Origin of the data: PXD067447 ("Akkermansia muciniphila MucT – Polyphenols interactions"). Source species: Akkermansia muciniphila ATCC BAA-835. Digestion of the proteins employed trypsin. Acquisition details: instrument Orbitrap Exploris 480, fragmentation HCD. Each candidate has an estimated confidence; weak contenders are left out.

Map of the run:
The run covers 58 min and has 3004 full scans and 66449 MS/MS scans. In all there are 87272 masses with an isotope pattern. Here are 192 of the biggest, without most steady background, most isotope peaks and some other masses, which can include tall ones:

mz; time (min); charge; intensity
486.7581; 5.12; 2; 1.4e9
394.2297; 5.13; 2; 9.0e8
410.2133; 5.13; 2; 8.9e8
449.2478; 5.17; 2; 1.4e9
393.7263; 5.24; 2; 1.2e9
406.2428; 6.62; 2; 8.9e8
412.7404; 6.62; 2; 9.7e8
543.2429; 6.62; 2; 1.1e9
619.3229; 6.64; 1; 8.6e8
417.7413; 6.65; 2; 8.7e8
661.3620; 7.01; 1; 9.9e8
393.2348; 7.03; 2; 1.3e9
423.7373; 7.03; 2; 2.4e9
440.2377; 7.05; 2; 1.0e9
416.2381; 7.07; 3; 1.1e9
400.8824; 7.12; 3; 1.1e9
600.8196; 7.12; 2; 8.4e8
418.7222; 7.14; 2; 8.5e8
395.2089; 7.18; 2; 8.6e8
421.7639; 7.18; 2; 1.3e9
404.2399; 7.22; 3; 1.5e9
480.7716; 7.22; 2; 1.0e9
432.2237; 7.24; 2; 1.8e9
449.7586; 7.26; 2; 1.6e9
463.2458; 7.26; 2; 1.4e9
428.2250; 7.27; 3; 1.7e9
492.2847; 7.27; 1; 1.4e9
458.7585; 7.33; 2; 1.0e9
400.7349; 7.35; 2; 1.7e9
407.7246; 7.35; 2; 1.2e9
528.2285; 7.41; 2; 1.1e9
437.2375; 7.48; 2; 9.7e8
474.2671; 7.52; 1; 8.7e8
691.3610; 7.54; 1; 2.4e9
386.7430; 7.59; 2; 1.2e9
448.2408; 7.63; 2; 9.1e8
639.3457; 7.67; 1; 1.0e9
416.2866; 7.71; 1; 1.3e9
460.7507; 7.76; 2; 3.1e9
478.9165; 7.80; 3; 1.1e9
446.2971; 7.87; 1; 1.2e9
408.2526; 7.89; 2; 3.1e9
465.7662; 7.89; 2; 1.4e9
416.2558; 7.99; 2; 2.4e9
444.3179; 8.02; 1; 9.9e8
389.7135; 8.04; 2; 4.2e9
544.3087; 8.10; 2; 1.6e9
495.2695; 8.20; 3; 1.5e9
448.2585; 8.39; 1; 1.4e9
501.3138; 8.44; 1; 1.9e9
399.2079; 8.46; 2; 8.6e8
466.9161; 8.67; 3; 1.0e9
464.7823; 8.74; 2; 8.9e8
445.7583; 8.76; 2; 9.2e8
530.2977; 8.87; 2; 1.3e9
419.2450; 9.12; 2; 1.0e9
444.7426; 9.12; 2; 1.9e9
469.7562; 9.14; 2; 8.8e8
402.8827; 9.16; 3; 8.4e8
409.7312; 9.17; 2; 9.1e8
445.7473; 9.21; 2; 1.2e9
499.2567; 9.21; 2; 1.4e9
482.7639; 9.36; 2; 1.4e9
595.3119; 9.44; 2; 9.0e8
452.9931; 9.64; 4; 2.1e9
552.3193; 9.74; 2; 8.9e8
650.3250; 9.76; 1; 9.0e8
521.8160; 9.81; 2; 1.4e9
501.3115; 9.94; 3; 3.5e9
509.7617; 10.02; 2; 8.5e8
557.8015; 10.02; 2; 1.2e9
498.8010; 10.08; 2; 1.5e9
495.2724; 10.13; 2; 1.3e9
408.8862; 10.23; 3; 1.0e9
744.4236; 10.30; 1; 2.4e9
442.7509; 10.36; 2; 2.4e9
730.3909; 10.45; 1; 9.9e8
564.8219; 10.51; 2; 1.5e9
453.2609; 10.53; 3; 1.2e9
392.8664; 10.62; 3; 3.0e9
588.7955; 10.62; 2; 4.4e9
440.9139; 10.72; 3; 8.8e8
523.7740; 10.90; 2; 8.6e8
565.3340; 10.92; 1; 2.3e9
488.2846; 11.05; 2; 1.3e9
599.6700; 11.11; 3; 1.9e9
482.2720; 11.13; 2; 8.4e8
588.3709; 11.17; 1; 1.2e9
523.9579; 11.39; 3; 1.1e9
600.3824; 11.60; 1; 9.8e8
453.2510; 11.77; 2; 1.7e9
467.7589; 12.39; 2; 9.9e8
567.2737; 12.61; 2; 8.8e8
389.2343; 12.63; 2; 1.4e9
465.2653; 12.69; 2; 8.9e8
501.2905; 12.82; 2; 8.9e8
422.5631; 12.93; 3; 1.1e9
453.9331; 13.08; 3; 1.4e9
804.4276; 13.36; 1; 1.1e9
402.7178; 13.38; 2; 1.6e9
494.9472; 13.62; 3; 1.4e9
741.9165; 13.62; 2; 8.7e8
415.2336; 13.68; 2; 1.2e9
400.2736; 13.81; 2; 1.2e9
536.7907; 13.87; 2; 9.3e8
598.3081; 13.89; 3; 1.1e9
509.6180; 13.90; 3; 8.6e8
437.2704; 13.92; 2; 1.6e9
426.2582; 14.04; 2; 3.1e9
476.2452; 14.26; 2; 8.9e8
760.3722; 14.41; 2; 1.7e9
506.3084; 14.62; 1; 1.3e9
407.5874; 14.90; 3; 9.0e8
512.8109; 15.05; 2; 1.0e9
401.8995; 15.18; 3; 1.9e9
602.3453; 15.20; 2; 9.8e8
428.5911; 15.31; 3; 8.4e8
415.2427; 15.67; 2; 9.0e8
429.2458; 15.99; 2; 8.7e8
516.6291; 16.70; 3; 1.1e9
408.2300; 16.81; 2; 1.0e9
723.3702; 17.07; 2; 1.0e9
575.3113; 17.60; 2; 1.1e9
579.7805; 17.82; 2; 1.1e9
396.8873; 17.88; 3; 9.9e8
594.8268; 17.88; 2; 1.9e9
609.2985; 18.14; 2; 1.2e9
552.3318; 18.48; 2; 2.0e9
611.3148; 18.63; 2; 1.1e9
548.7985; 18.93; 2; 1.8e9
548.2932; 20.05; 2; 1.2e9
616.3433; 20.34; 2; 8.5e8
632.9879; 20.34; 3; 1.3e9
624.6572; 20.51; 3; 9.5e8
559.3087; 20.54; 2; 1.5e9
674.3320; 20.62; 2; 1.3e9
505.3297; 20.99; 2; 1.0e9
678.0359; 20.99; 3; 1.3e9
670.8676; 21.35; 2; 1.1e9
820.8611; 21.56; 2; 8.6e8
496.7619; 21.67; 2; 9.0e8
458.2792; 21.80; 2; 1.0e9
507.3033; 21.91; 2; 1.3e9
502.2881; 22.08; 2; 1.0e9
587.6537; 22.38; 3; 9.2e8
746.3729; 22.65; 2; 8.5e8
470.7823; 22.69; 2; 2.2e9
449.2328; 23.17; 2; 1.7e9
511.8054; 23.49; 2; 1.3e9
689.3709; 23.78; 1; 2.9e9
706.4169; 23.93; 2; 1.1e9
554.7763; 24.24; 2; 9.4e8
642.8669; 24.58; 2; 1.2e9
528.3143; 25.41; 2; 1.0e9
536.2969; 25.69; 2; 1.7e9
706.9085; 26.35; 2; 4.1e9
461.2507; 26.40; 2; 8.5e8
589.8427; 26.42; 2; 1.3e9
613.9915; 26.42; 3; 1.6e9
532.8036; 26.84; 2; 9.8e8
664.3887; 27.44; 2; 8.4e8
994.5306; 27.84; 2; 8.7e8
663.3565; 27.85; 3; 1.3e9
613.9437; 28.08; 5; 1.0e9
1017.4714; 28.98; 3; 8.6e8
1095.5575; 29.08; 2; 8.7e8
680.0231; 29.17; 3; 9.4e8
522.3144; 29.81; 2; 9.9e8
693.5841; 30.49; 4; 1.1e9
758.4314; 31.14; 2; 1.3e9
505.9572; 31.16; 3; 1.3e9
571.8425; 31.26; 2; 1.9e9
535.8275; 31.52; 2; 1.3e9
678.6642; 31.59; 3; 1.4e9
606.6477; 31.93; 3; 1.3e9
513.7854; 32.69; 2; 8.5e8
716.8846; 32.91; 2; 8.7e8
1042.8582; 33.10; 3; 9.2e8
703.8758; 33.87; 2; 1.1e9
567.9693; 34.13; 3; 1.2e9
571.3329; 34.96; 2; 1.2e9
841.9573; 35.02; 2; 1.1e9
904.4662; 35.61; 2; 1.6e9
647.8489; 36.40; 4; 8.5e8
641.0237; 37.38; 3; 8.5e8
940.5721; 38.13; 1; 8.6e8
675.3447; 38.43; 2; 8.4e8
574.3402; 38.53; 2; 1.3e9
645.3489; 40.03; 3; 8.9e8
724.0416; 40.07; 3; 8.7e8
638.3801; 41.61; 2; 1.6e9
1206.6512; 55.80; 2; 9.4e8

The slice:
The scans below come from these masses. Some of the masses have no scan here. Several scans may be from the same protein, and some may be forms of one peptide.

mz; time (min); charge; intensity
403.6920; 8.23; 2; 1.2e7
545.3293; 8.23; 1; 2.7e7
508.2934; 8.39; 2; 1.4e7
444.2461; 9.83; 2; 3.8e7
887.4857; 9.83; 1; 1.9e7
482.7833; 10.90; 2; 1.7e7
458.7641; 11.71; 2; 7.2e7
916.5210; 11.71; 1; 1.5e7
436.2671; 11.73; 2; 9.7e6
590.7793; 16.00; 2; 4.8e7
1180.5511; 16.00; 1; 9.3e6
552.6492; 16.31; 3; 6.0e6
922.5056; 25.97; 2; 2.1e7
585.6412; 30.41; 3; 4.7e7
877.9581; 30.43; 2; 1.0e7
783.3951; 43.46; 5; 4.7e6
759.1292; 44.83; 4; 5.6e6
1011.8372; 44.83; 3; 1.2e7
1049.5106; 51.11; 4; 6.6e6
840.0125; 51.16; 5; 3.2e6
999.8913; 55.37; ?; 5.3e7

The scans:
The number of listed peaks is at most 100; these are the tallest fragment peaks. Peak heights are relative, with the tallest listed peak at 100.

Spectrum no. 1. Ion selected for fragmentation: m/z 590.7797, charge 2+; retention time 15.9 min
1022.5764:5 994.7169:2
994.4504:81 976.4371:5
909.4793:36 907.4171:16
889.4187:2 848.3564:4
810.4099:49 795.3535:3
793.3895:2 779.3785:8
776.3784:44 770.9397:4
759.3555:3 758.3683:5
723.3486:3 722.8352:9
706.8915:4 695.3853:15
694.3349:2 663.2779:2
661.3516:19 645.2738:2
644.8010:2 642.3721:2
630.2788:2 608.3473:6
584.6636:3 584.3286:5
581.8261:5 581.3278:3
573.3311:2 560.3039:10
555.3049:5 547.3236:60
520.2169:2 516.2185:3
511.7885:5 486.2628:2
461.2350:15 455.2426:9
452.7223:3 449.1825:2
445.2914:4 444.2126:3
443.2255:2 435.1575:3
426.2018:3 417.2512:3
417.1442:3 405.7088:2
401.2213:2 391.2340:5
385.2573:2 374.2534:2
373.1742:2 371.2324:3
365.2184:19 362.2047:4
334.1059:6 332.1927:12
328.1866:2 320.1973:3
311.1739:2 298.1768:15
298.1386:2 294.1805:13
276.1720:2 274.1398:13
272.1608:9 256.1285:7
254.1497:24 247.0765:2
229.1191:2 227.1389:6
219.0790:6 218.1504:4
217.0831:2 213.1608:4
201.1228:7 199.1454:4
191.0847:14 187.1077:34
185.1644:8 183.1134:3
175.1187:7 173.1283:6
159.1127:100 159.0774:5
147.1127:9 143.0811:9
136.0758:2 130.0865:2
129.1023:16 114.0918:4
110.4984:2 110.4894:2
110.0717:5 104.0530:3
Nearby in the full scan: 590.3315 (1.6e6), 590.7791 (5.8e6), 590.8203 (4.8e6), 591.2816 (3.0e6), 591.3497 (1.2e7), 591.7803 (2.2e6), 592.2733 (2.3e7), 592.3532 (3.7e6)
Peak identities: y1 at 147.1127, y2 at 218.1504, y3 at 332.1927, y4 at 461.2350, y5 at 560.3039, y6 at 661.3516, y7 at 776.3784, y8 at 907.4171, y9 at 994.4504, b2 at 187.1077, b3 at 274.1398, y1-H2O at 129.1023, y1-NH3 at 130.0865, y2-NH3 at 201.1228, y4-H2O at 443.2255, y4-NH3 at 444.2126, y7-H2O at 758.3683, y7-NH3 at 759.3555, y9-H2O at 976.4371, b3-H2O at 256.1285, a2 at 159.1127, internal SM-CO at 191.0847, internal DT at 217.0831, internal SM at 219.0790, internal VE at 229.1191, internal MD at 247.0765, internal SMD at 334.1059, internal SMDT at 435.1575, Imm-M at 104.0530
Proposed peptide: SVSMDTVENAK (confidence 0.99)
Source protein: Efflux transporter, RND family, MFP subunit (Amuc_2029, B2UP68)

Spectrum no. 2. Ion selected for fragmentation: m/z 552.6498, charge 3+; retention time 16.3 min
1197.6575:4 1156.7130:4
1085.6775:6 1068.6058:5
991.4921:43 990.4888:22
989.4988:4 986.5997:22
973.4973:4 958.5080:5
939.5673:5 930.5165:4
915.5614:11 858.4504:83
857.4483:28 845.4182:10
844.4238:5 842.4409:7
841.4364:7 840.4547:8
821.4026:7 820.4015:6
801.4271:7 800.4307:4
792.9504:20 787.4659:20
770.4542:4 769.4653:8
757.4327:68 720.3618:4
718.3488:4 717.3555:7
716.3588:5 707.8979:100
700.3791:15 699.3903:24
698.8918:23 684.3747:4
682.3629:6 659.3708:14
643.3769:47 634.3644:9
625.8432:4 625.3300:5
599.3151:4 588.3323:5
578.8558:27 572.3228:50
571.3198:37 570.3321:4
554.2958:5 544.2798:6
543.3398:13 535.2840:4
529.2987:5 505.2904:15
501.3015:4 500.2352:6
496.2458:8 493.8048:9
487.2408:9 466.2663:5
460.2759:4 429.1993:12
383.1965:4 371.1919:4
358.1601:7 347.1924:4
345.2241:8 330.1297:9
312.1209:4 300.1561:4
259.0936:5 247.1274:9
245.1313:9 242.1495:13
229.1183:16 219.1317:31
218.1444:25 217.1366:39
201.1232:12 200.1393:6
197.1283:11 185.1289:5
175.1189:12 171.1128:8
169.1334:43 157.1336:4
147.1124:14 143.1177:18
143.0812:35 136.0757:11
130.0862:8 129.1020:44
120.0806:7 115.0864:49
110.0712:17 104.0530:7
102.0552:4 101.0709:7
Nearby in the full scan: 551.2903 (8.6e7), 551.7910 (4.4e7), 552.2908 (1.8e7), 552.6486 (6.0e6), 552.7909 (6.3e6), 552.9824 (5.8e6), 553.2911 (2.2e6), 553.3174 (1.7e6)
Peak identities: y1 at 147.1124, y3 at 347.1924, y4 at 460.2759, y5 at 588.3323, y6 at 659.3708, y7 at 787.4659, y8 at 915.5614, y9 at 986.5997, y9^2 at 493.8048, y10^2 at 543.3398, y11 at 1156.7130, y11^2 at 578.8558, y12^2 at 643.3769, y13^2 at 707.8979, y14^2 at 757.4327, y14^3 at 505.2904, y15^2 at 792.9504, b2 at 143.0812, b3 at 242.1495, b4 at 371.1919, b5 at 500.2352, b11 at 1068.6058, y1-H2O at 129.1020, y1-NH3 at 130.0862, y2-H2O at 200.1393, y2-NH3 at 201.1232, y13-H2O^2 at 698.8918, y13-NH3^2 at 699.3903, a2 at 115.0864, internal AV-CO at 143.1177, internal AV at 171.1128, internal VE at 229.1183, internal EE at 259.0936, internal AVE at 300.1561, internal EEA-H2O at 312.1209, internal EEA at 330.1297, internal VEE at 358.1601, internal AVEE at 429.1993, Imm-Q at 101.0709, Imm-E at 102.0552
Proposed peptide: AAVEEAVAKKAQLEAK (confidence 0.99)
Source protein: Efflux transporter, RND family, MFP subunit (Amuc_2029, B2UP68)
Probably mixed in: IMGTQPEGIR, charge 2, m/z 551.29; its peaks: y1 at 175.1189, b2 at 245.1313, y3 at 345.2241, y5 at 571.3198, y7 at 800.4307, y8 at 857.4483

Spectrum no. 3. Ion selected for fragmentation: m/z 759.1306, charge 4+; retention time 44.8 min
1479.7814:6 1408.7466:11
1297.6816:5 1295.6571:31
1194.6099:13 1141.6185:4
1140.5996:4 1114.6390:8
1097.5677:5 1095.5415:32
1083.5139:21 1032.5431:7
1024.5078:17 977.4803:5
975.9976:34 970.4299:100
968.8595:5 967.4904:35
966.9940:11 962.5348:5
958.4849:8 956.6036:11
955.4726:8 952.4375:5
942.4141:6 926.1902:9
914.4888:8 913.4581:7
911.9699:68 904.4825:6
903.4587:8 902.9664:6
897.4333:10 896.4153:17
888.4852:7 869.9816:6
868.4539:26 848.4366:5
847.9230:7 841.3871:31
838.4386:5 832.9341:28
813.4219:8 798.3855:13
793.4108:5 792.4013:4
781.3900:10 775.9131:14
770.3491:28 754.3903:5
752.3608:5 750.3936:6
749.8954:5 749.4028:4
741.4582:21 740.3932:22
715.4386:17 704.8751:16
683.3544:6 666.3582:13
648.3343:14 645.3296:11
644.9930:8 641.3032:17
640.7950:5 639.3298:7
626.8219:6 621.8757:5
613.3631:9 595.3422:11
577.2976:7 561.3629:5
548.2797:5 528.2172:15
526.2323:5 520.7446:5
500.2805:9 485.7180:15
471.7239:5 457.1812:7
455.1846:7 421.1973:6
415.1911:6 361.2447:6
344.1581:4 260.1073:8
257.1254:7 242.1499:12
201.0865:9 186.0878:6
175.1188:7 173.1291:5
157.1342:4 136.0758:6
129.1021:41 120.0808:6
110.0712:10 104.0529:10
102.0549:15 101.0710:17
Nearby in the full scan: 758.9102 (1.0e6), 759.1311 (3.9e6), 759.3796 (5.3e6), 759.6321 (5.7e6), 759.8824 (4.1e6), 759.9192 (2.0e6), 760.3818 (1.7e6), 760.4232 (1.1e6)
Peak identities: y1 at 175.1188, y5 at 666.3582, y6 at 781.3900, y7 at 896.4153, y8 at 1024.5078, y9 at 1095.5415, y9^2 at 548.2797, y10 at 1194.6099, y11 at 1295.6571, y11^2 at 648.3343, y12 at 1408.7466, y12^2 at 704.8751, y13 at 1479.7814, y13^2 at 740.3932, y14^2 at 775.9131, y15^2 at 832.9341, y16^2 at 868.4539, y17^2 at 911.9699, y18^2 at 975.9976, y19^2 at 1032.5431, b4 at 457.1812, b6 at 641.3032, b7 at 770.3491, b8 at 841.3871, b8^2 at 421.1973, b9 at 970.4299, b9^2 at 485.7180, b10 at 1083.5139, y11-H2O^2 at 639.3298, y17-H2O^2 at 902.9664, y17-NH3^2 at 903.4587, y18-H2O^2 at 966.9940, y18-NH3^2 at 967.4904, b12-H2O^2 at 640.7950, internal AN at 186.0878, internal EA at 201.0865, internal IQ at 242.1499, internal ANA at 257.1254, internal SANA at 344.1581, Imm-Q at 101.0710, Imm-E at 102.0549, Imm-M at 104.0529, Imm-H at 110.0712, Imm-Y at 136.0758
Proposed peptide: STMHALEAEIQSANAAITVAKDDLNYTR (confidence 0.99)
Source protein: Efflux transporter, RND family, MFP subunit (Amuc_2029, B2UP68)

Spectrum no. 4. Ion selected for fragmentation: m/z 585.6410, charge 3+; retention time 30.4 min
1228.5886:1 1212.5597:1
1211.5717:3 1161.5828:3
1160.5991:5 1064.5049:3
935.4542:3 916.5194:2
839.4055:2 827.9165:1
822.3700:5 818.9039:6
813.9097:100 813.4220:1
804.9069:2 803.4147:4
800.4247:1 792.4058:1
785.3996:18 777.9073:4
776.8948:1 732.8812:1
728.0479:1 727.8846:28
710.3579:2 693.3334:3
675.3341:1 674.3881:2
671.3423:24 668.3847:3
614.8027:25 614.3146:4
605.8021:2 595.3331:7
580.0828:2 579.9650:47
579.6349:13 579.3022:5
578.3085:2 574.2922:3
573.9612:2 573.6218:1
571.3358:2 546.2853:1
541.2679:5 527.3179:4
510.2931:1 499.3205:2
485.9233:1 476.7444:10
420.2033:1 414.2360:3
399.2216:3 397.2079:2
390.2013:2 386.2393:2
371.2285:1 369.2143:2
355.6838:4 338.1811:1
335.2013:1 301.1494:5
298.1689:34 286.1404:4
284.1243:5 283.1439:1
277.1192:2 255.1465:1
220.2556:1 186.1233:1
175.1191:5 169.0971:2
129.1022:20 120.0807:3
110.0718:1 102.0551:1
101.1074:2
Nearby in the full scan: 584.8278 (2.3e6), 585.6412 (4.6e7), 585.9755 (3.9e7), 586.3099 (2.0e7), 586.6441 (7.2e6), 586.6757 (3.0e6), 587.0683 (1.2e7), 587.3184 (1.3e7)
Peak identities: y1 at 175.1191, y2 at 338.1811, y4 at 595.3331, y4^2 at 298.1689, y5 at 710.3579, y5^2 at 355.6838, y6 at 839.4055, y6^2 at 420.2033, y7^2 at 476.7444, y8^2 at 541.2679, y9 at 1228.5886, y9^2 at 614.8027, y10^2 at 671.3423, y11^2 at 727.8846, y12^2 at 785.3996, y13^2 at 813.9097, b2 at 186.1233, b3 at 301.1494, b4 at 414.2360, b5 at 527.3179, b6 at 674.3881, b8 at 916.5194, y4-NH3 at 578.3085, y5-NH3 at 693.3334, y6-NH3 at 822.3700, y7-NH3 at 935.4542, y8-NH3 at 1064.5049, y9-NH3 at 1211.5717, y9-H2O^2 at 605.8021, y12-NH3^2 at 776.8948, y13-H2O^2 at 804.9069, b2-NH3 at 169.0971, b3-H2O at 283.1439, b3-NH3 at 284.1243, b4-NH3 at 397.2079, b5-NH3 at 510.2931, a1 at 101.1074, a4 at 386.2393, a5 at 499.3205, parent-H2O^3 at 579.6349, parent-NH3^3 at 579.9650, internal FE at 277.1192, internal GDL at 286.1404, internal LFE at 390.2013, internal GDLL at 399.2216, Imm-E at 102.0551, Imm-F at 120.0807
Proposed peptide: KGDLLFEIEDTRYR (confidence 0.99)
Source protein: Efflux transporter, RND family, MFP subunit (Amuc_2029, B2UP68)

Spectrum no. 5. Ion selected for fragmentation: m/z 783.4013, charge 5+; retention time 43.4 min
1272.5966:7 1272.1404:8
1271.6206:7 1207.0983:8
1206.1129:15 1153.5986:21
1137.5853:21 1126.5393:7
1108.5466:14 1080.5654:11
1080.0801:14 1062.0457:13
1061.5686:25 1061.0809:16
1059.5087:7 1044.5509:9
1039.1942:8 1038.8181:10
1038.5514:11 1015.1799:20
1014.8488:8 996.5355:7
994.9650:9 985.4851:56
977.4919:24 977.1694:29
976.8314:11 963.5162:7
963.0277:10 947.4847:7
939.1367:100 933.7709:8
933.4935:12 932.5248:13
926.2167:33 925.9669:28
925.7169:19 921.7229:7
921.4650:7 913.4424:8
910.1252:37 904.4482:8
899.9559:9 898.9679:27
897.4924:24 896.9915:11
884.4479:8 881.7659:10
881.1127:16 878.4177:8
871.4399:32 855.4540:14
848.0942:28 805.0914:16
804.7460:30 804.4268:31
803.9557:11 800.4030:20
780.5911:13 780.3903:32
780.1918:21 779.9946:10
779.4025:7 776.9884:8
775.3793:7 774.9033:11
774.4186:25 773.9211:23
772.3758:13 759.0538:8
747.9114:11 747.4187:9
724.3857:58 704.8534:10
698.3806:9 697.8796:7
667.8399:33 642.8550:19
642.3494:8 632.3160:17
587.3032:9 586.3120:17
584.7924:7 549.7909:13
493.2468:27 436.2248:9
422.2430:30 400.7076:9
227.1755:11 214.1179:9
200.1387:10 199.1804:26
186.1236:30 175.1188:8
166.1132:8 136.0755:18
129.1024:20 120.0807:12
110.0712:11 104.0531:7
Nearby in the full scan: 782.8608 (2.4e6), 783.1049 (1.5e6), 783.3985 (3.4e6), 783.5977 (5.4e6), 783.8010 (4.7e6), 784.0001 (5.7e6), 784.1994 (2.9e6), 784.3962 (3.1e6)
Peak identities: y1 at 175.1188, y2^2 at 166.1132, y7^2 at 422.2430, y10^2 at 586.3120, y11^2 at 642.8550, y12^2 at 724.3857, y13^2 at 773.9211, y14^2 at 855.4540, y15^2 at 898.9679, y16^2 at 963.0277, y16^3 at 642.3494, y17^2 at 1044.5509, y18^2 at 1080.0801, y19^2 at 1137.5853, y20^2 at 1206.1129, y21^2 at 1271.6206, y21^3 at 848.0942, y22^3 at 881.1127, y23^3 at 910.1252, y24^3 at 939.1367, y25^3 at 976.8314, y26^3 at 1014.8488, b2 at 214.1179, b5 at 632.3160, b7 at 800.4030, b7^2 at 400.7076, b8 at 871.4399, b8^2 at 436.2248, b9 at 985.4851, b9^2 at 493.2468, b10^2 at 549.7909, b17^2 at 913.4424, b18^2 at 994.9650, y10-H2O at 1153.5986, b10-H2O at 1080.5654, b11-NH3^2 at 584.7924, a2 at 186.1236, parent-NH3^5 at 779.9946, Imm-M at 104.0531, Imm-H at 110.0712, Imm-F at 120.0807, Imm-Y at 136.0755, y13^2+i at 774.4186, parent-NH3^5+i at 780.1918, parent-NH3^5+2i at 780.3903, parent-NH3^5+3i at 780.5911, y25^3+i at 977.1694, y26^3+i at 1015.1799
Proposed peptide: NVDRFPAANISSVMHDAYKSYVYIVNDQGVVERR (confidence 0.90)
Source protein: Efflux transporter, RND family, MFP subunit (Amuc_2029, B2UP68)

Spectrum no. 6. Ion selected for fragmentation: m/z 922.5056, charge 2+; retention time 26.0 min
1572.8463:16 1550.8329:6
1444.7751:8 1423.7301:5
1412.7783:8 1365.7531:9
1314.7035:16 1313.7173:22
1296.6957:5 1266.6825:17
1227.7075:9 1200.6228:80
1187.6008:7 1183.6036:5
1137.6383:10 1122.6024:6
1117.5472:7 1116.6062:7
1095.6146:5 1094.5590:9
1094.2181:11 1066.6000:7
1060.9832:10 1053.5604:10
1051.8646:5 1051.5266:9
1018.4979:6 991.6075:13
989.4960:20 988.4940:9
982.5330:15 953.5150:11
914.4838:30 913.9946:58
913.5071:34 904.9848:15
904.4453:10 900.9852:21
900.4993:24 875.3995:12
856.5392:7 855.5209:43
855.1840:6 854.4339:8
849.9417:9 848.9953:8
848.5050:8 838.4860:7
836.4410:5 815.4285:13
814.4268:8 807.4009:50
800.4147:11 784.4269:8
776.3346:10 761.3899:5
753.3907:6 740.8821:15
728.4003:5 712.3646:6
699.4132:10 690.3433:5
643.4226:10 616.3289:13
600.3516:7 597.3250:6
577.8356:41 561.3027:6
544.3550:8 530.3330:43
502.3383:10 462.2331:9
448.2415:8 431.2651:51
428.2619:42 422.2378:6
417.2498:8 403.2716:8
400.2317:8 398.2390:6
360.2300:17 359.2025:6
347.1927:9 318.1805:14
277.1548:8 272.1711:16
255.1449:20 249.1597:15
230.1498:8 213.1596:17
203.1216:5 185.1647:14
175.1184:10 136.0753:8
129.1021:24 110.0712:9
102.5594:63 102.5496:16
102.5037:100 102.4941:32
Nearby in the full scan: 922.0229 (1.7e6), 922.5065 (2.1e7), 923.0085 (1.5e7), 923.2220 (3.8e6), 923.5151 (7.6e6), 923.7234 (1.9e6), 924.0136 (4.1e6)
Peak identities: y1 at 175.1184, y2 at 272.1711, y3 at 400.2317, y5 at 600.3516, y6 at 699.4132, y7 at 855.5209, y10^2 at 577.8356, y14^2 at 784.4269, b2 at 277.1548, b4 at 462.2331, b5 at 561.3027, b6 at 690.3433, b7 at 761.3899, b9 at 989.4960, b13 at 1444.7751, b14 at 1572.8463, y2-NH3 at 255.1449, y7-NH3 at 838.4860, y8-NH3 at 953.5150, y9-NH3 at 1066.6000, y10-NH3 at 1137.6383, y11-NH3 at 1266.6825, y12-NH3 at 1365.7531, y14-NH3 at 1550.8329, a2 at 249.1597, parent-H2O^2 at 913.5071, parent-NH3^2 at 913.9946, internal IGQV at 398.2390, Imm-Y at 136.0753
Proposed peptide: YIGQVEAIDRVTVQPR (confidence 0.99)
Source protein: Efflux transporter, RND family, MFP subunit (Amuc_2029, B2UP68)

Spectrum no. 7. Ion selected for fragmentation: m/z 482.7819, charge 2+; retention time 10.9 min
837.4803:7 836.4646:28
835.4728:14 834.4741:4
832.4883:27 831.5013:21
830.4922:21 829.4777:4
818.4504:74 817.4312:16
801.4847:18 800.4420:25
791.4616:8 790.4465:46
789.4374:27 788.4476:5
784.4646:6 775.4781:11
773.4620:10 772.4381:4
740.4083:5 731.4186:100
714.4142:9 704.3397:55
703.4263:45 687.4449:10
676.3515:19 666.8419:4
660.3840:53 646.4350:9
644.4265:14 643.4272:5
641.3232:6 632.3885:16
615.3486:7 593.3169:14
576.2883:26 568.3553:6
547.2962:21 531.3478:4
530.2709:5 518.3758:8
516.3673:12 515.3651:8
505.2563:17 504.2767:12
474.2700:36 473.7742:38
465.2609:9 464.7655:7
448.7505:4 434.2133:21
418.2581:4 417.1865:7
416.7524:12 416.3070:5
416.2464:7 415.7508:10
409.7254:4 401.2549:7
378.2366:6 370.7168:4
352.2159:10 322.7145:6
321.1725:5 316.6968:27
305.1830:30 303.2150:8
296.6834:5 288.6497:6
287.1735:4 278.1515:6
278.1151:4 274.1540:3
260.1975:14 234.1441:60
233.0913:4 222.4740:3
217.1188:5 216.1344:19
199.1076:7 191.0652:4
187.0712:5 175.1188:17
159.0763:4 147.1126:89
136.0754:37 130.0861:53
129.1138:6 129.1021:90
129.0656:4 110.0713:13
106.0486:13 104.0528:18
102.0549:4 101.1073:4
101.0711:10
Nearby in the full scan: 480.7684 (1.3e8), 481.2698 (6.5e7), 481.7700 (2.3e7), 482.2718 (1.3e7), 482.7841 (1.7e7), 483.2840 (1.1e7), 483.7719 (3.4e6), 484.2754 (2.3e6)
Peak identities: y1 at 147.1126, y2 at 234.1441, y3 at 305.1830, y4 at 418.2581, y5 at 531.3478, y6 at 687.4449, y7 at 801.4847, y7^2 at 401.2549, b2 at 278.1151, b3 at 434.2133, b4 at 547.2962, b4^2 at 274.1540, b5 at 660.3840, b6 at 731.4186, b7 at 818.4504, b7^2 at 409.7254, y1-H2O at 129.1021, y1-NH3 at 130.0861, y2-H2O at 216.1344, y2-NH3 at 217.1188, y3-H2O at 287.1735, y7-NH3 at 784.4646, b3-NH3 at 417.1865, b4-NH3 at 530.2709, b7-H2O at 800.4420, a5 at 632.3885, a6 at 703.4263, parent-H2O^2 at 473.7742, parent-NH3^2 at 474.2700, internal AS at 159.0763, Imm-K at 101.1073, Imm-R at 129.1138, Imm-Y at 136.0754
Proposed peptide: YNRLLASK (confidence 0.99)
Source protein: Efflux transporter, RND family, MFP subunit (Amuc_2029, B2UP68)

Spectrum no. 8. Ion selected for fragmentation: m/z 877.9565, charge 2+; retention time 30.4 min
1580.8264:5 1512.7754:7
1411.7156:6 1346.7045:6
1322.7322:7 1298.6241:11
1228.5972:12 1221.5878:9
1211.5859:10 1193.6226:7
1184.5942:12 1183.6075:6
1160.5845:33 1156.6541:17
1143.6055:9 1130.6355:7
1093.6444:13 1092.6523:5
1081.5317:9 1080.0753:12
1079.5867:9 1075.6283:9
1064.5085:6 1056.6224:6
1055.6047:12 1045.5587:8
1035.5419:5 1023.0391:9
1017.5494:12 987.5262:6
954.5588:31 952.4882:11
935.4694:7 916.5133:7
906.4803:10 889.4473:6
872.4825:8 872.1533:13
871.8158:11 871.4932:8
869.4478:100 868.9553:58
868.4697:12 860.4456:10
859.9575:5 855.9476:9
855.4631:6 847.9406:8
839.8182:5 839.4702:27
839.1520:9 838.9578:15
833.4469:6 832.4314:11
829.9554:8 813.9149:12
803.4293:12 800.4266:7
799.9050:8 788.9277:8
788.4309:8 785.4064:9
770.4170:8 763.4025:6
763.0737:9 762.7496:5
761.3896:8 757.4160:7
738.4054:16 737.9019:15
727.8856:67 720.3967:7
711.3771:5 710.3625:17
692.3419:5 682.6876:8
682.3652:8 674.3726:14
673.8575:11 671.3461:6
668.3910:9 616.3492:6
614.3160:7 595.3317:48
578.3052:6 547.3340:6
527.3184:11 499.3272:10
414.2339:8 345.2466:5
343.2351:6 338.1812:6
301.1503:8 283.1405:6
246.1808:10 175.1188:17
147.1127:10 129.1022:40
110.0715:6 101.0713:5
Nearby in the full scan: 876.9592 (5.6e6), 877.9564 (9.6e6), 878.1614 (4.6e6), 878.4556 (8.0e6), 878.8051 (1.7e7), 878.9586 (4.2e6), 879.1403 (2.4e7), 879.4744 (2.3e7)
Same neutral mass as scan 4, in a different charge state and at about the same time. Recurring here: that scan's y2, y4, y5, y9, y10^2, y11^2, y12^2 and y13^2.
Peak identities: y1 at 175.1188, y2 at 338.1812, y4 at 595.3317, y5 at 710.3625, y7 at 952.4882, y8 at 1081.5317, y9 at 1228.5972, y10^2 at 671.3461, y11^2 at 727.8856, y12^2 at 785.4064, y13^2 at 813.9149, b3 at 301.1503, b4 at 414.2339, b5 at 527.3184, b7 at 803.4293, b8 at 916.5133, b9 at 1045.5587, b10 at 1160.5845, y4-NH3 at 578.3052, y5-H2O at 692.3419, y7-NH3 at 935.4694, y8-NH3 at 1064.5085, y9-NH3 at 1211.5859, b3-H2O at 283.1405, a5 at 499.3272, parent-H2O^2 at 868.9553, parent-NH3^2 at 869.4478
Proposed peptide: KGDLLFEIEDTRYR (confidence 0.99)
Source protein: Efflux transporter, RND family, MFP subunit (Amuc_2029, B2UP68)
Probably mixed in: DVRNYLAGKLTDKTTPAEALQVVK, charge 3, m/z 877.49; its peaks: y1 at 147.1127, y2 at 246.1808, b6 at 761.3896, b7 at 832.4314, b8 at 889.4473, y9 at 954.5588, b9 at 1017.5494, y10 at 1055.6047, b10 at 1130.6355, y11 at 1156.6541, b12 at 1346.7045

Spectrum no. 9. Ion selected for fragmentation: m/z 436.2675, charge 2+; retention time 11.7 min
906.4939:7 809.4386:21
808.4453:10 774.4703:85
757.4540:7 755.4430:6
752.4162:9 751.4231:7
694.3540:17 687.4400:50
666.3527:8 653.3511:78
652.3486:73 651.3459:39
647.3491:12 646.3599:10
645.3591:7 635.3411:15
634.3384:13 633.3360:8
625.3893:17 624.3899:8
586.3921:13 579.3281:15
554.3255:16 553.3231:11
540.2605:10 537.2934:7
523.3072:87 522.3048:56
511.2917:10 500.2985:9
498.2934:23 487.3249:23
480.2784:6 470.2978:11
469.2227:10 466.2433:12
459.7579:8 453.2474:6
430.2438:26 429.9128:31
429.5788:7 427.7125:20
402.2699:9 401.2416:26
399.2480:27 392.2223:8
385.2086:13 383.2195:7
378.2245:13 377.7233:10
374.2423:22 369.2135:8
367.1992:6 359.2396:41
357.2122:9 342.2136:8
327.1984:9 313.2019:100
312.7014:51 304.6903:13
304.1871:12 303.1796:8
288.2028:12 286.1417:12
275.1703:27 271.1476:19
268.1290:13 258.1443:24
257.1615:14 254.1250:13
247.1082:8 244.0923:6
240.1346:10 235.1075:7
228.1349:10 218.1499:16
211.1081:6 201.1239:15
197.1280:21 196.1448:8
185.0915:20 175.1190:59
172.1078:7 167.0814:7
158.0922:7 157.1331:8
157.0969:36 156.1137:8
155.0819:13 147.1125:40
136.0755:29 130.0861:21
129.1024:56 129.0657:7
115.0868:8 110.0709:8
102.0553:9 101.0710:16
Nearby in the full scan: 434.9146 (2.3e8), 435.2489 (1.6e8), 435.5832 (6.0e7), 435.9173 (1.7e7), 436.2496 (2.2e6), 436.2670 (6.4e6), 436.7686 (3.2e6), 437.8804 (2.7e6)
Peak identities: y1 at 147.1125, y2 at 275.1703, y3 at 374.2423, y4 at 487.3249, y5 at 586.3921, y6 at 687.4400, y7 at 774.4703, b2 at 185.0915, b3 at 286.1417, b4 at 385.2086, b5 at 498.2934, y1-H2O at 129.1024, y1-NH3 at 130.0861, y2-H2O at 257.1615, y3-NH3 at 357.2122, y4-NH3 at 470.2978, y7-NH3 at 757.4540, b2-H2O at 167.0814, b3-H2O at 268.1290, b4-H2O at 367.1992, b5-H2O at 480.2784, a2 at 157.0969, a3 at 258.1443, internal STVL at 401.2416, Imm-Q at 101.0710
Proposed peptide: PSTVLVQK (confidence 0.99)
Source protein: Efflux transporter, RND family, MFP subunit (Amuc_2029, B2UP68)

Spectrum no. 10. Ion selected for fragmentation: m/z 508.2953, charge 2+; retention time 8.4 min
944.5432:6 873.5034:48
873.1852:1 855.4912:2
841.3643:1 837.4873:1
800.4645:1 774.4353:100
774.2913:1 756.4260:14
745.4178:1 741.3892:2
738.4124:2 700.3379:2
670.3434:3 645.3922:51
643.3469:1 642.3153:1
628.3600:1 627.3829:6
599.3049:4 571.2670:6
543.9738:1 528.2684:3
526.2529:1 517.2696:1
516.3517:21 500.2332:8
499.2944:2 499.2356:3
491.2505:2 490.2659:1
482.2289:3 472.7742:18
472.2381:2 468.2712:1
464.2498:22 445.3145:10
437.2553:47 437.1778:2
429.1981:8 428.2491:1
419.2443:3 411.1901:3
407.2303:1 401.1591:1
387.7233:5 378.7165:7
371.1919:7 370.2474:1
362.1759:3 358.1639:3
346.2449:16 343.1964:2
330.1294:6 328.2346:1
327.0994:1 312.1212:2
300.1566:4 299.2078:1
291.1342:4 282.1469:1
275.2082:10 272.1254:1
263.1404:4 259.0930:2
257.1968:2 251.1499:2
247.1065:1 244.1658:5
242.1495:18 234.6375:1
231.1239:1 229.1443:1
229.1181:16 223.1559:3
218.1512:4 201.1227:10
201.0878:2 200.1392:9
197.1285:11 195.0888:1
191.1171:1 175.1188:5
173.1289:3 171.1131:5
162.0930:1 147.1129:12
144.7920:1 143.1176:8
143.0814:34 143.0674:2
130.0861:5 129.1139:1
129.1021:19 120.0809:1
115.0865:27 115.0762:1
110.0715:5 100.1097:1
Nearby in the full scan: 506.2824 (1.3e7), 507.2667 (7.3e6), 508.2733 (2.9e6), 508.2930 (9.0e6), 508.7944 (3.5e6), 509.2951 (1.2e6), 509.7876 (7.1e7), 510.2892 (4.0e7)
Against scan 2, the neutral mass is about 640.35 Da lighter. Recurring here: that scan's b2, b3, b4, b5 and y1. Moved by the same mass, divided by the ion's charge: that scan's y8 to 275.2082 (y2 here), y9 to 346.2449 (y3 here), y11 to 516.3517 (y5 here), y13^2 to 387.7233 (y7^2 here), y14^2 to 437.2553 (y8^2 here).
Peak identities: y1 at 147.1129, y2 at 275.2082, y3 at 346.2449, y4 at 445.3145, y5 at 516.3517, y6 at 645.3922, y7 at 774.4353, y7^2 at 387.7233, y8 at 873.5034, y8^2 at 437.2553, y9 at 944.5432, y9^2 at 472.7742, b2 at 143.0814, b3 at 242.1495, b4 at 371.1919, b5 at 500.2332, b6 at 571.2670, b7 at 670.3434, y1-H2O at 129.1021, y1-NH3 at 130.0861, y2-H2O at 257.1968, y3-H2O at 328.2346, y6-H2O at 627.3829, y6-NH3 at 628.3600, y7-H2O at 756.4260, y7-H2O^2 at 378.7165, y8-H2O at 855.4912, y8-H2O^2 at 428.2491, b5-H2O at 482.2289, a2 at 115.0865, a4 at 343.1964, a5 at 472.2381, internal AV-CO at 143.1176, internal AV at 171.1131, internal AK at 200.1392, internal EA at 201.0878, internal VE-CO at 201.1227, internal VE at 229.1181, internal EE at 259.0930, internal AVE-H2O at 282.1469, internal VAK at 299.2078, internal AVE at 300.1566, internal EEA-H2O at 312.1212, internal EEA at 330.1294, internal VEE at 358.1639, internal AVAK at 370.2474, internal AVEE at 429.1981
Proposed peptide: AAVEEAVAKK (confidence 0.99)
Source protein: Efflux transporter, RND family, MFP subunit (Amuc_2029, B2UP68)

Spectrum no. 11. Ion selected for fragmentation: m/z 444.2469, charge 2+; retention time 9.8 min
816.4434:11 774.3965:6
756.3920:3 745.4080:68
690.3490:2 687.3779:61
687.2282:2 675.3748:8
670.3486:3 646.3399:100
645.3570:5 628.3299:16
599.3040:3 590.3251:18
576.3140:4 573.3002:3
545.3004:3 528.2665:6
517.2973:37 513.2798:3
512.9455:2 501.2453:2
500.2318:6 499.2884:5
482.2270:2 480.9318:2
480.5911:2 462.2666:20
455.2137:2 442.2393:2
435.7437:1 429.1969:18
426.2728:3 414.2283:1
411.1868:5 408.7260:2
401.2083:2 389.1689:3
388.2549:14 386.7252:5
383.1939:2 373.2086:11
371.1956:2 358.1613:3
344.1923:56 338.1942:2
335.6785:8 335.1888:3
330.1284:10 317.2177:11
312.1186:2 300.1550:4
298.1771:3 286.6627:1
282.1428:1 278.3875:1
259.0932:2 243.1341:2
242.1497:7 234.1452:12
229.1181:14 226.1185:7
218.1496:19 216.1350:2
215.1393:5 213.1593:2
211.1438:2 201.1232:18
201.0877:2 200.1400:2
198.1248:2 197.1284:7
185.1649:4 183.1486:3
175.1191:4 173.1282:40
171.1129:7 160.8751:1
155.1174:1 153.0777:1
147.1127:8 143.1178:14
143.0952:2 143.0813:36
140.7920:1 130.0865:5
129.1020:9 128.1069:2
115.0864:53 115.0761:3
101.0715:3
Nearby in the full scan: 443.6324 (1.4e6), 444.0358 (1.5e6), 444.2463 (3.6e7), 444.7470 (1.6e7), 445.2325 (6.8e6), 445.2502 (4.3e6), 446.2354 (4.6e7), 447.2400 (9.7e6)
Relative to scan 10, the neutral mass is about 128.10 Da lighter. Recurring here: that scan's b2, b3, b4, b5 and y1. Moved by the same mass: that scan's y3 to 218.1496 (y2 here), y4 to 317.2177 (y3 here), y5 to 388.2549 (y4 here), y6 to 517.2973 (y5 here), y7 to 646.3399 (y6 here).
Peak identities: y1 at 147.1127, y2 at 218.1496, y3 at 317.2177, y4 at 388.2549, y5 at 517.2973, y6 at 646.3399, y7 at 745.4080, y7^2 at 373.2086, y8 at 816.4434, y8^2 at 408.7260, b2 at 143.0813, b3 at 242.1497, b4 at 371.1956, b5 at 500.2318, y1-H2O at 129.1020, y1-NH3 at 130.0865, y2-H2O at 200.1400, y2-NH3 at 201.1232, y5-H2O at 499.2884, y6-H2O at 628.3299, b5-H2O at 482.2270, a2 at 115.0864, internal AV-CO at 143.1178, internal AV at 171.1129, internal EA at 201.0877, internal VE at 229.1181, internal EE at 259.0932, internal AVE-H2O at 282.1428, internal AVE at 300.1550, internal EEA-H2O at 312.1186, internal EEA at 330.1284, internal VEE at 358.1613, internal AVEE at 429.1969
Proposed peptide: AAVEEAVAK (confidence 0.99)
Source protein: Efflux transporter, RND family, MFP subunit (Amuc_2029, B2UP68)
Probably mixed in: TVPQSSIR, charge 2, m/z 444.25; its peaks: y1 at 175.1191, b3 at 298.1771, y4 at 462.2666, y5 at 590.3251, y6 at 687.3779

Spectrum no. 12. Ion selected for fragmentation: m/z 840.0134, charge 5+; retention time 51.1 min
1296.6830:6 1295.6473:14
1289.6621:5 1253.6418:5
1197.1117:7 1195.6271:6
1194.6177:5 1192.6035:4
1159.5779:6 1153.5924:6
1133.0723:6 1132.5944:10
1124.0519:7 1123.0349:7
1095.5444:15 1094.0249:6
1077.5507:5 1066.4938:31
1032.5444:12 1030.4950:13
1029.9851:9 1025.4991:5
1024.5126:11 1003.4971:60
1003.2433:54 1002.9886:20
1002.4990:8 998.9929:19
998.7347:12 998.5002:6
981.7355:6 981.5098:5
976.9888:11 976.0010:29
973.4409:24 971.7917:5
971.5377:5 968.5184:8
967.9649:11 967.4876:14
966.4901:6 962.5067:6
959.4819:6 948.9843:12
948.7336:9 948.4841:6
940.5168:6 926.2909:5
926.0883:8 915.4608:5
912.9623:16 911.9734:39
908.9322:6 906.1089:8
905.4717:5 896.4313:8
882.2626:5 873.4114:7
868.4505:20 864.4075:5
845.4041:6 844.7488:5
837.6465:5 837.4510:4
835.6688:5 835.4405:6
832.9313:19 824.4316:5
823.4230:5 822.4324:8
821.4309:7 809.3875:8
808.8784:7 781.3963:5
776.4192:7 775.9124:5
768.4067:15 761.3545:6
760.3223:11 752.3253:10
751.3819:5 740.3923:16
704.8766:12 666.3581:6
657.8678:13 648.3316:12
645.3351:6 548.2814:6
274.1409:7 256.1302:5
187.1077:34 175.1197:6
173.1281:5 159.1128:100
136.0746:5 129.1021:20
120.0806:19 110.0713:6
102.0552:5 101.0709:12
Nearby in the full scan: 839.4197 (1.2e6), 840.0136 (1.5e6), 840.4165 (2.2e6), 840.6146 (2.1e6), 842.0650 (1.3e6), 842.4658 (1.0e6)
Peak identities: y1 at 175.1197, y5 at 666.3581, y6 at 781.3963, y8 at 1024.5126, y9 at 1095.5444, y9^2 at 548.2814, y10 at 1194.6177, y11 at 1295.6473, y11^2 at 648.3316, y12^2 at 704.8766, y13^2 at 740.3923, y14^2 at 775.9124, y15^2 at 832.9313, y16^2 at 868.4505, y17^2 at 911.9734, y18^2 at 976.0010, y19^2 at 1032.5444, y21^2 at 1132.5944, y22^2 at 1197.1117, y23^2 at 1253.6418, y25^3 at 905.4717, b2 at 187.1077, b3 at 274.1409, b20^2 at 1066.4938, b21^2 at 1123.0349, y9-H2O at 1077.5507, y15-NH3^2 at 824.4316, y18-NH3^2 at 967.4876, y21-NH3^2 at 1124.0519, b3-H2O at 256.1302, a2 at 159.1128, Imm-Q at 101.0709, Imm-E at 102.0552, Imm-H at 110.0713, Imm-Y at 136.0746, y14^2+i at 776.4192, y10+i at 1195.6271
Proposed peptide: SVSMDTVENAKSTMHALEAEIQSANAAITVAKDDLNYTR via the M+1 peak (confidence 0.99)
Source protein: Efflux transporter, RND family, MFP subunit (Amuc_2029, B2UP68)

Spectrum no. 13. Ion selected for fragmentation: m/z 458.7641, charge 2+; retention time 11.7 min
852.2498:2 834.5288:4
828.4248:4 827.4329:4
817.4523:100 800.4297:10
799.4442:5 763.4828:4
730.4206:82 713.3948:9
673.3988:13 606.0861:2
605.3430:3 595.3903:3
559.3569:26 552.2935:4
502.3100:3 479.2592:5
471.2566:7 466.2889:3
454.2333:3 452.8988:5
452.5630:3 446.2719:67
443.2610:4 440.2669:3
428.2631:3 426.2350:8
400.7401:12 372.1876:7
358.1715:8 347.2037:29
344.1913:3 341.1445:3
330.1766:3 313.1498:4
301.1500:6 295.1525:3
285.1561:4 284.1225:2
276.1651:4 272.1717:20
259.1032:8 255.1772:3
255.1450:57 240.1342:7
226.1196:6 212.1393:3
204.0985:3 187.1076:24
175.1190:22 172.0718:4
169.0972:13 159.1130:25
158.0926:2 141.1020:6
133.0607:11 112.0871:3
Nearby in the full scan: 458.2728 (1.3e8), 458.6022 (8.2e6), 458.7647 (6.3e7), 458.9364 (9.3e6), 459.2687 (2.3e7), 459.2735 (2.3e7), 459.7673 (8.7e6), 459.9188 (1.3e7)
Peak identities: y1 at 175.1190, y2 at 276.1651, y3 at 347.2037, y4 at 446.2719, y5 at 559.3569, y6 at 673.3988, y7 at 730.4206, y8 at 817.4523, b2 at 187.1076, b4 at 358.1715, b5 at 471.2566, y1-NH3 at 158.0926, y3-NH3 at 330.1766, y4-H2O at 428.2631, y7-NH3 at 713.3948, y8-H2O at 799.4442, y8-NH3 at 800.4297, b2-H2O at 169.0972, b3-H2O at 226.1196, b4-NH3 at 341.1445, b5-NH3 at 454.2333, a2 at 159.1130, a5 at 443.2610, internal GN at 172.0718, internal SGN at 259.1032, internal GNI at 285.1561, Imm-R-NH3 at 112.0871
Proposed peptide: VSGNIVATR (confidence 0.99)
Source protein: Efflux transporter, RND family, MFP subunit (Amuc_2029, B2UP68)
Probably mixed in: KKAPAVPAAPAAPAN, charge 3, m/z 458.60; its peaks: y1 at 133.0607, y2 at 204.0985, y3 at 301.1500, y4 at 372.1876, b6 at 595.3903, b8 at 763.4828

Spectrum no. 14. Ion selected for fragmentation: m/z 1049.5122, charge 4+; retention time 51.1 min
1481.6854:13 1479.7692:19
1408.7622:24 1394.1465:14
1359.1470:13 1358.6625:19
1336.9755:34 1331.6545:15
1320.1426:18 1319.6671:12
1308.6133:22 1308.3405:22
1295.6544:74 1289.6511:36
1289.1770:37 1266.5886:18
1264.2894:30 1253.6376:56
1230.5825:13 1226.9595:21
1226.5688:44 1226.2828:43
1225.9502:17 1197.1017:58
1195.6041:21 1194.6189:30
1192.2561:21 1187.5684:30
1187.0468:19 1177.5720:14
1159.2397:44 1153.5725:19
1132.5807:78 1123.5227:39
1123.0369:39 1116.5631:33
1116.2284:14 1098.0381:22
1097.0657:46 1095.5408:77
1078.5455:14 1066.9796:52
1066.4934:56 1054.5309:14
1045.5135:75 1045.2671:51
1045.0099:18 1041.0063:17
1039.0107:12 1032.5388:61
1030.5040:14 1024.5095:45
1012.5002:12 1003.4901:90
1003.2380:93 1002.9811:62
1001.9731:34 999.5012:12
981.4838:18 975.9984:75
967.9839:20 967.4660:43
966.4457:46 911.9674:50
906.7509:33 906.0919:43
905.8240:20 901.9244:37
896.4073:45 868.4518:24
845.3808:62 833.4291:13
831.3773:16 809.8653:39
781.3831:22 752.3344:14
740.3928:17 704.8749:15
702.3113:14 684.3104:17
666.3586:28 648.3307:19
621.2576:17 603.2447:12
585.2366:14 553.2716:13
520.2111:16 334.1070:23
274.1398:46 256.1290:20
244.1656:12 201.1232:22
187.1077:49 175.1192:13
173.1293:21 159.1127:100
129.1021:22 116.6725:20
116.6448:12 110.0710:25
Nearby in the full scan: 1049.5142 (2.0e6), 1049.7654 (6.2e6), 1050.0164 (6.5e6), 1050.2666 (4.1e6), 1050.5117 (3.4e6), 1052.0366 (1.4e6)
Against scan 3, this peptide measures about 1161.53 Da heavier. The peaks in common include scan 3's y12, y12^2, y13, y13^2, y16^2, y17^2, y18^2 and y19^2. Shifted by that mass, divided by the ion's charge: that scan's b8^2 to 1001.9731 (b19^2 here), b9^2 to 1066.4934 (b20^2 here).
Peak identities: y1 at 175.1192, y4 at 553.2716, y5 at 666.3586, y6 at 781.3831, y7 at 896.4073, y8 at 1024.5095, y9 at 1095.5408, y10 at 1194.6189, y11 at 1295.6544, y11^2 at 648.3307, y12 at 1408.7622, y12^2 at 704.8749, y13 at 1479.7692, y13^2 at 740.3928, y16^2 at 868.4518, y17^2 at 911.9674, y18^2 at 975.9984, y19^2 at 1032.5388, y20^2 at 1097.0657, y21^2 at 1132.5807, y22^2 at 1197.1017, y23^2 at 1253.6376, y24^2 at 1289.1770, y29^3 at 1054.5309, y31^3 at 1116.2284, y32^3 at 1159.2397, y33^3 at 1192.2561, y34^3 at 1225.9502, y35^3 at 1264.2894, y37^3 at 1336.9755, y37^4 at 1002.9811, b2 at 187.1077, b3 at 274.1398, b5 at 520.2111, b6 at 621.2576, b15^2 at 809.8653, b16^2 at 845.3808, b17^2 at 901.9244, b18^2 at 966.4457, b19^2 at 1001.9731, b20^2 at 1066.4934, b21^2 at 1123.0369, b22^2 at 1187.0468, b23^2 at 1230.5825, b26^3 at 906.0919, b27^2 at 1394.1465, b28^3 at 967.4660, y10-NH3 at 1177.5720, b3-H2O at 256.1290, b6-H2O at 603.2447, b7-H2O at 702.3113, a2 at 159.1127, parent-H2O^4 at 1045.0099, parent-NH3^4 at 1045.2671, internal TV-CO at 173.1293, internal TV at 201.1232, internal SMD at 334.1070, Imm-H at 110.0710, y37^4+i at 1003.2380, y37^4+2i at 1003.4901, parent-NH3^4+i at 1045.5135, y31^3+i at 1116.5631, y34^3+i at 1226.2828
Proposed peptide: SVSMDTVENAKSTMHALEAEIQSANAAITVAKDDLNYTR (confidence 0.99)
Source protein: Efflux transporter, RND family, MFP subunit (Amuc_2029, B2UP68)

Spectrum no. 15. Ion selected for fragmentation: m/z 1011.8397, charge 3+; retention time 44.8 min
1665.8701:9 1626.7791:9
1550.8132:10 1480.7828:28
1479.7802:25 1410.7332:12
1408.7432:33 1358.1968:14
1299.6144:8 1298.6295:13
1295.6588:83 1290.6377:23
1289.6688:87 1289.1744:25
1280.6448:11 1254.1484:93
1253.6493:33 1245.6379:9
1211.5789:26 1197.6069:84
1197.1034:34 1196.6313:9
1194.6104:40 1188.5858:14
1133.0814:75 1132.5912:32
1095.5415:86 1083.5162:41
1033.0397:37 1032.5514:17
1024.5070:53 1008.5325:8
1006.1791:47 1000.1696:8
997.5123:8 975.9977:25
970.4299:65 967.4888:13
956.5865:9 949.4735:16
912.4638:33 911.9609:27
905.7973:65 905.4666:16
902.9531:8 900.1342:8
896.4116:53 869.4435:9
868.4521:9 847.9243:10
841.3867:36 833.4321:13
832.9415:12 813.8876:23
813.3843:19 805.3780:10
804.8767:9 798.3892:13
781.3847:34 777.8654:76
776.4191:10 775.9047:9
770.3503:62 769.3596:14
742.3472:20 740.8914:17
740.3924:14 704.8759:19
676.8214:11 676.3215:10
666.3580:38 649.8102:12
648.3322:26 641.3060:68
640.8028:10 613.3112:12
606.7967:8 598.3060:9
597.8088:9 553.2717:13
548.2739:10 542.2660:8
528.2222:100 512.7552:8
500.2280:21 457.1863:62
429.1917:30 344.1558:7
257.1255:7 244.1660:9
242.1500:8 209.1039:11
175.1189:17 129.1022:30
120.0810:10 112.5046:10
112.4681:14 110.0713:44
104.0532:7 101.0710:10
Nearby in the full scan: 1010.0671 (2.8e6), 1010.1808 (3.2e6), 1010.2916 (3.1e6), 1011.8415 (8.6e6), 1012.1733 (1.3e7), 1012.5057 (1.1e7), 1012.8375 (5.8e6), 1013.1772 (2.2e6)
Same neutral mass as scan 3, in a different charge state and at about the same time. The peaks in common include scan 3's y12^2, y13, y13^2, y14^2, y15^2, y16^2, y17^2 and y18^2.
Peak identities: y1 at 175.1189, y4 at 553.2717, y5 at 666.3580, y6 at 781.3847, y7 at 896.4116, y8 at 1024.5070, y8^2 at 512.7552, y9 at 1095.5415, y9^2 at 548.2739, y10 at 1194.6104, y10^2 at 597.8088, y11 at 1295.6588, y11^2 at 648.3322, y12 at 1408.7432, y12^2 at 704.8759, y13 at 1479.7802, y13^2 at 740.3924, y14 at 1550.8132, y14^2 at 775.9047, y15^2 at 832.9415, y16^2 at 868.4521, y17^2 at 911.9609, y18^2 at 975.9977, y21^2 at 1132.5912, y22^2 at 1197.1034, y23^2 at 1253.6493, y24^2 at 1289.1744, y25^3 at 905.4666, b4 at 457.1863, b5 at 528.2222, b6 at 641.3060, b7 at 770.3503, b8 at 841.3867, b9 at 970.4299, b10 at 1083.5162, b10^2 at 542.2660, b11 at 1211.5789, b12^2 at 649.8102, b14^2 at 742.3472, b15^2 at 777.8654, b16^2 at 813.3843, y17-H2O^2 at 902.9531, y18-NH3^2 at 967.4888, y22-NH3^2 at 1188.5858, y24-NH3^2 at 1280.6448, b12-H2O^2 at 640.8028, b13-H2O^2 at 676.3215, b15-NH3^2 at 769.3596, b16-NH3^2 at 804.8767, a4 at 429.1917, a5 at 500.2280, a6 at 613.3112, internal HA at 209.1039, internal IQ at 242.1500, internal ANA at 257.1255, internal SANA at 344.1558, Imm-Q at 101.0710, Imm-M at 104.0532, Imm-H at 110.0713, y10^2+i at 598.3060, b13-H2O^2+i at 676.8214, y13^2+i at 740.8914, b16-NH3^2+i at 805.3780, b16^2+i at 813.8876, y17^2+i at 912.4638, y22^2+i at 1197.6069, y23^2+i at 1254.1484, y13+i at 1480.7828
Proposed peptide: STMHALEAEIQSANAAITVAKDDLNYTR (confidence 0.99)
Source protein: Efflux transporter, RND family, MFP subunit (Amuc_2029, B2UP68)

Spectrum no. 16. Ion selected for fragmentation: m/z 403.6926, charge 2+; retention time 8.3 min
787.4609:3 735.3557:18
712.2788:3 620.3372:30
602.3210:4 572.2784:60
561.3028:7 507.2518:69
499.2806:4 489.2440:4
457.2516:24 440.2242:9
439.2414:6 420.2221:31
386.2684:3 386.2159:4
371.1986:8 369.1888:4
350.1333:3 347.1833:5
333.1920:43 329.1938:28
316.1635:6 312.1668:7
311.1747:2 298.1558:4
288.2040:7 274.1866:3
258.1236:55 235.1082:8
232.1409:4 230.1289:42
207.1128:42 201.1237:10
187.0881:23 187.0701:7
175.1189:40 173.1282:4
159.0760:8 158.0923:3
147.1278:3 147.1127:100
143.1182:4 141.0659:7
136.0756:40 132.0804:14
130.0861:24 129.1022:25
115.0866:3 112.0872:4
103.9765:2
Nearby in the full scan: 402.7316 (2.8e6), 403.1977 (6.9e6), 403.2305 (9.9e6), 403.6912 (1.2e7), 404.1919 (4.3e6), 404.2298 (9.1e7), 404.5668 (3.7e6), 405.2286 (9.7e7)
Peak identities: y1 at 175.1189, y2 at 232.1409, y3 at 329.1938, y4 at 457.2516, y5 at 572.2784, b2 at 235.1082, b3 at 350.1333, y1-NH3 at 158.0923, y3-NH3 at 312.1668, y4-H2O at 439.2414, y4-NH3 at 440.2242, a2 at 207.1128, Imm-R-NH3 at 112.0872, Imm-Y at 136.0756
Proposed peptide: AYDQPGR (confidence 0.99)
Source protein: Efflux transporter, RND family, MFP subunit (Amuc_2029, B2UP68)

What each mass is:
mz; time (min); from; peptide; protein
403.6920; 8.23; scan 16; AYDQPGR; Efflux transporter, RND family, MFP subunit (B2UP68)
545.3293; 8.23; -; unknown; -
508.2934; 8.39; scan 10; AAVEEAVAKK; Efflux transporter, RND family, MFP subunit (B2UP68)
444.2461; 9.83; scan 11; AAVEEAVAK; Efflux transporter, RND family, MFP subunit (B2UP68)
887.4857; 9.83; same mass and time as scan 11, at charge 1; AAVEEAVAK; Efflux transporter, RND family, MFP subunit (B2UP68)
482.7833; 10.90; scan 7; YNRLLASK; Efflux transporter, RND family, MFP subunit (B2UP68)
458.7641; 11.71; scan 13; VSGNIVATR; Efflux transporter, RND family, MFP subunit (B2UP68)
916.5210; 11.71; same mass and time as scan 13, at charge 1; VSGNIVATR; Efflux transporter, RND family, MFP subunit (B2UP68)
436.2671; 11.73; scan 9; PSTVLVQK; Efflux transporter, RND family, MFP subunit (B2UP68)
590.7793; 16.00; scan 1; SVSMDTVENAK; Efflux transporter, RND family, MFP subunit (B2UP68)
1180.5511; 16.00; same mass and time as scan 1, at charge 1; SVSMDTVENAK; Efflux transporter, RND family, MFP subunit (B2UP68)
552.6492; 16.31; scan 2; AAVEEAVAKKAQLEAK; Efflux transporter, RND family, MFP subunit (B2UP68)
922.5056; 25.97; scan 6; YIGQVEAIDRVTVQPR; Efflux transporter, RND family, MFP subunit (B2UP68)
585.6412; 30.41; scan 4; KGDLLFEIEDTRYR; Efflux transporter, RND family, MFP subunit (B2UP68)
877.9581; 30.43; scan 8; KGDLLFEIEDTRYR; Efflux transporter, RND family, MFP subunit (B2UP68)
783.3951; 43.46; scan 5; NVDRFPAANISSVMHDAYKSYVYIVNDQGVVERR; Efflux transporter, RND family, MFP subunit (B2UP68)
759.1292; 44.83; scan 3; STMHALEAEIQSANAAITVAKDDLNYTR; Efflux transporter, RND family, MFP subunit (B2UP68)
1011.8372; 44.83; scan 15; STMHALEAEIQSANAAITVAKDDLNYTR; Efflux transporter, RND family, MFP subunit (B2UP68)
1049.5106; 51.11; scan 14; SVSMDTVENAKSTMHALEAEIQSANAAITVAKDDLNYTR; Efflux transporter, RND family, MFP subunit (B2UP68)
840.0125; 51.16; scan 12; SVSMDTVENAKSTMHALEAEIQSANAAITVAKDDLNYTR via the M+1 peak; Efflux transporter, RND family, MFP subunit (B2UP68)
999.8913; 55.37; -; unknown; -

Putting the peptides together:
- Scans 1, 2, 3, 4, 5, 6, 7, 8, 9, 10, 11, 12, 13, 14, 15 and 16: 13 peptides of Efflux transporter, RND family, MFP subunit (Amuc_2029, B2UP68). These scans cover residues 41-48, 60-84, 93-122, 133-179, 251-257 and 299-332 of its 378 residues.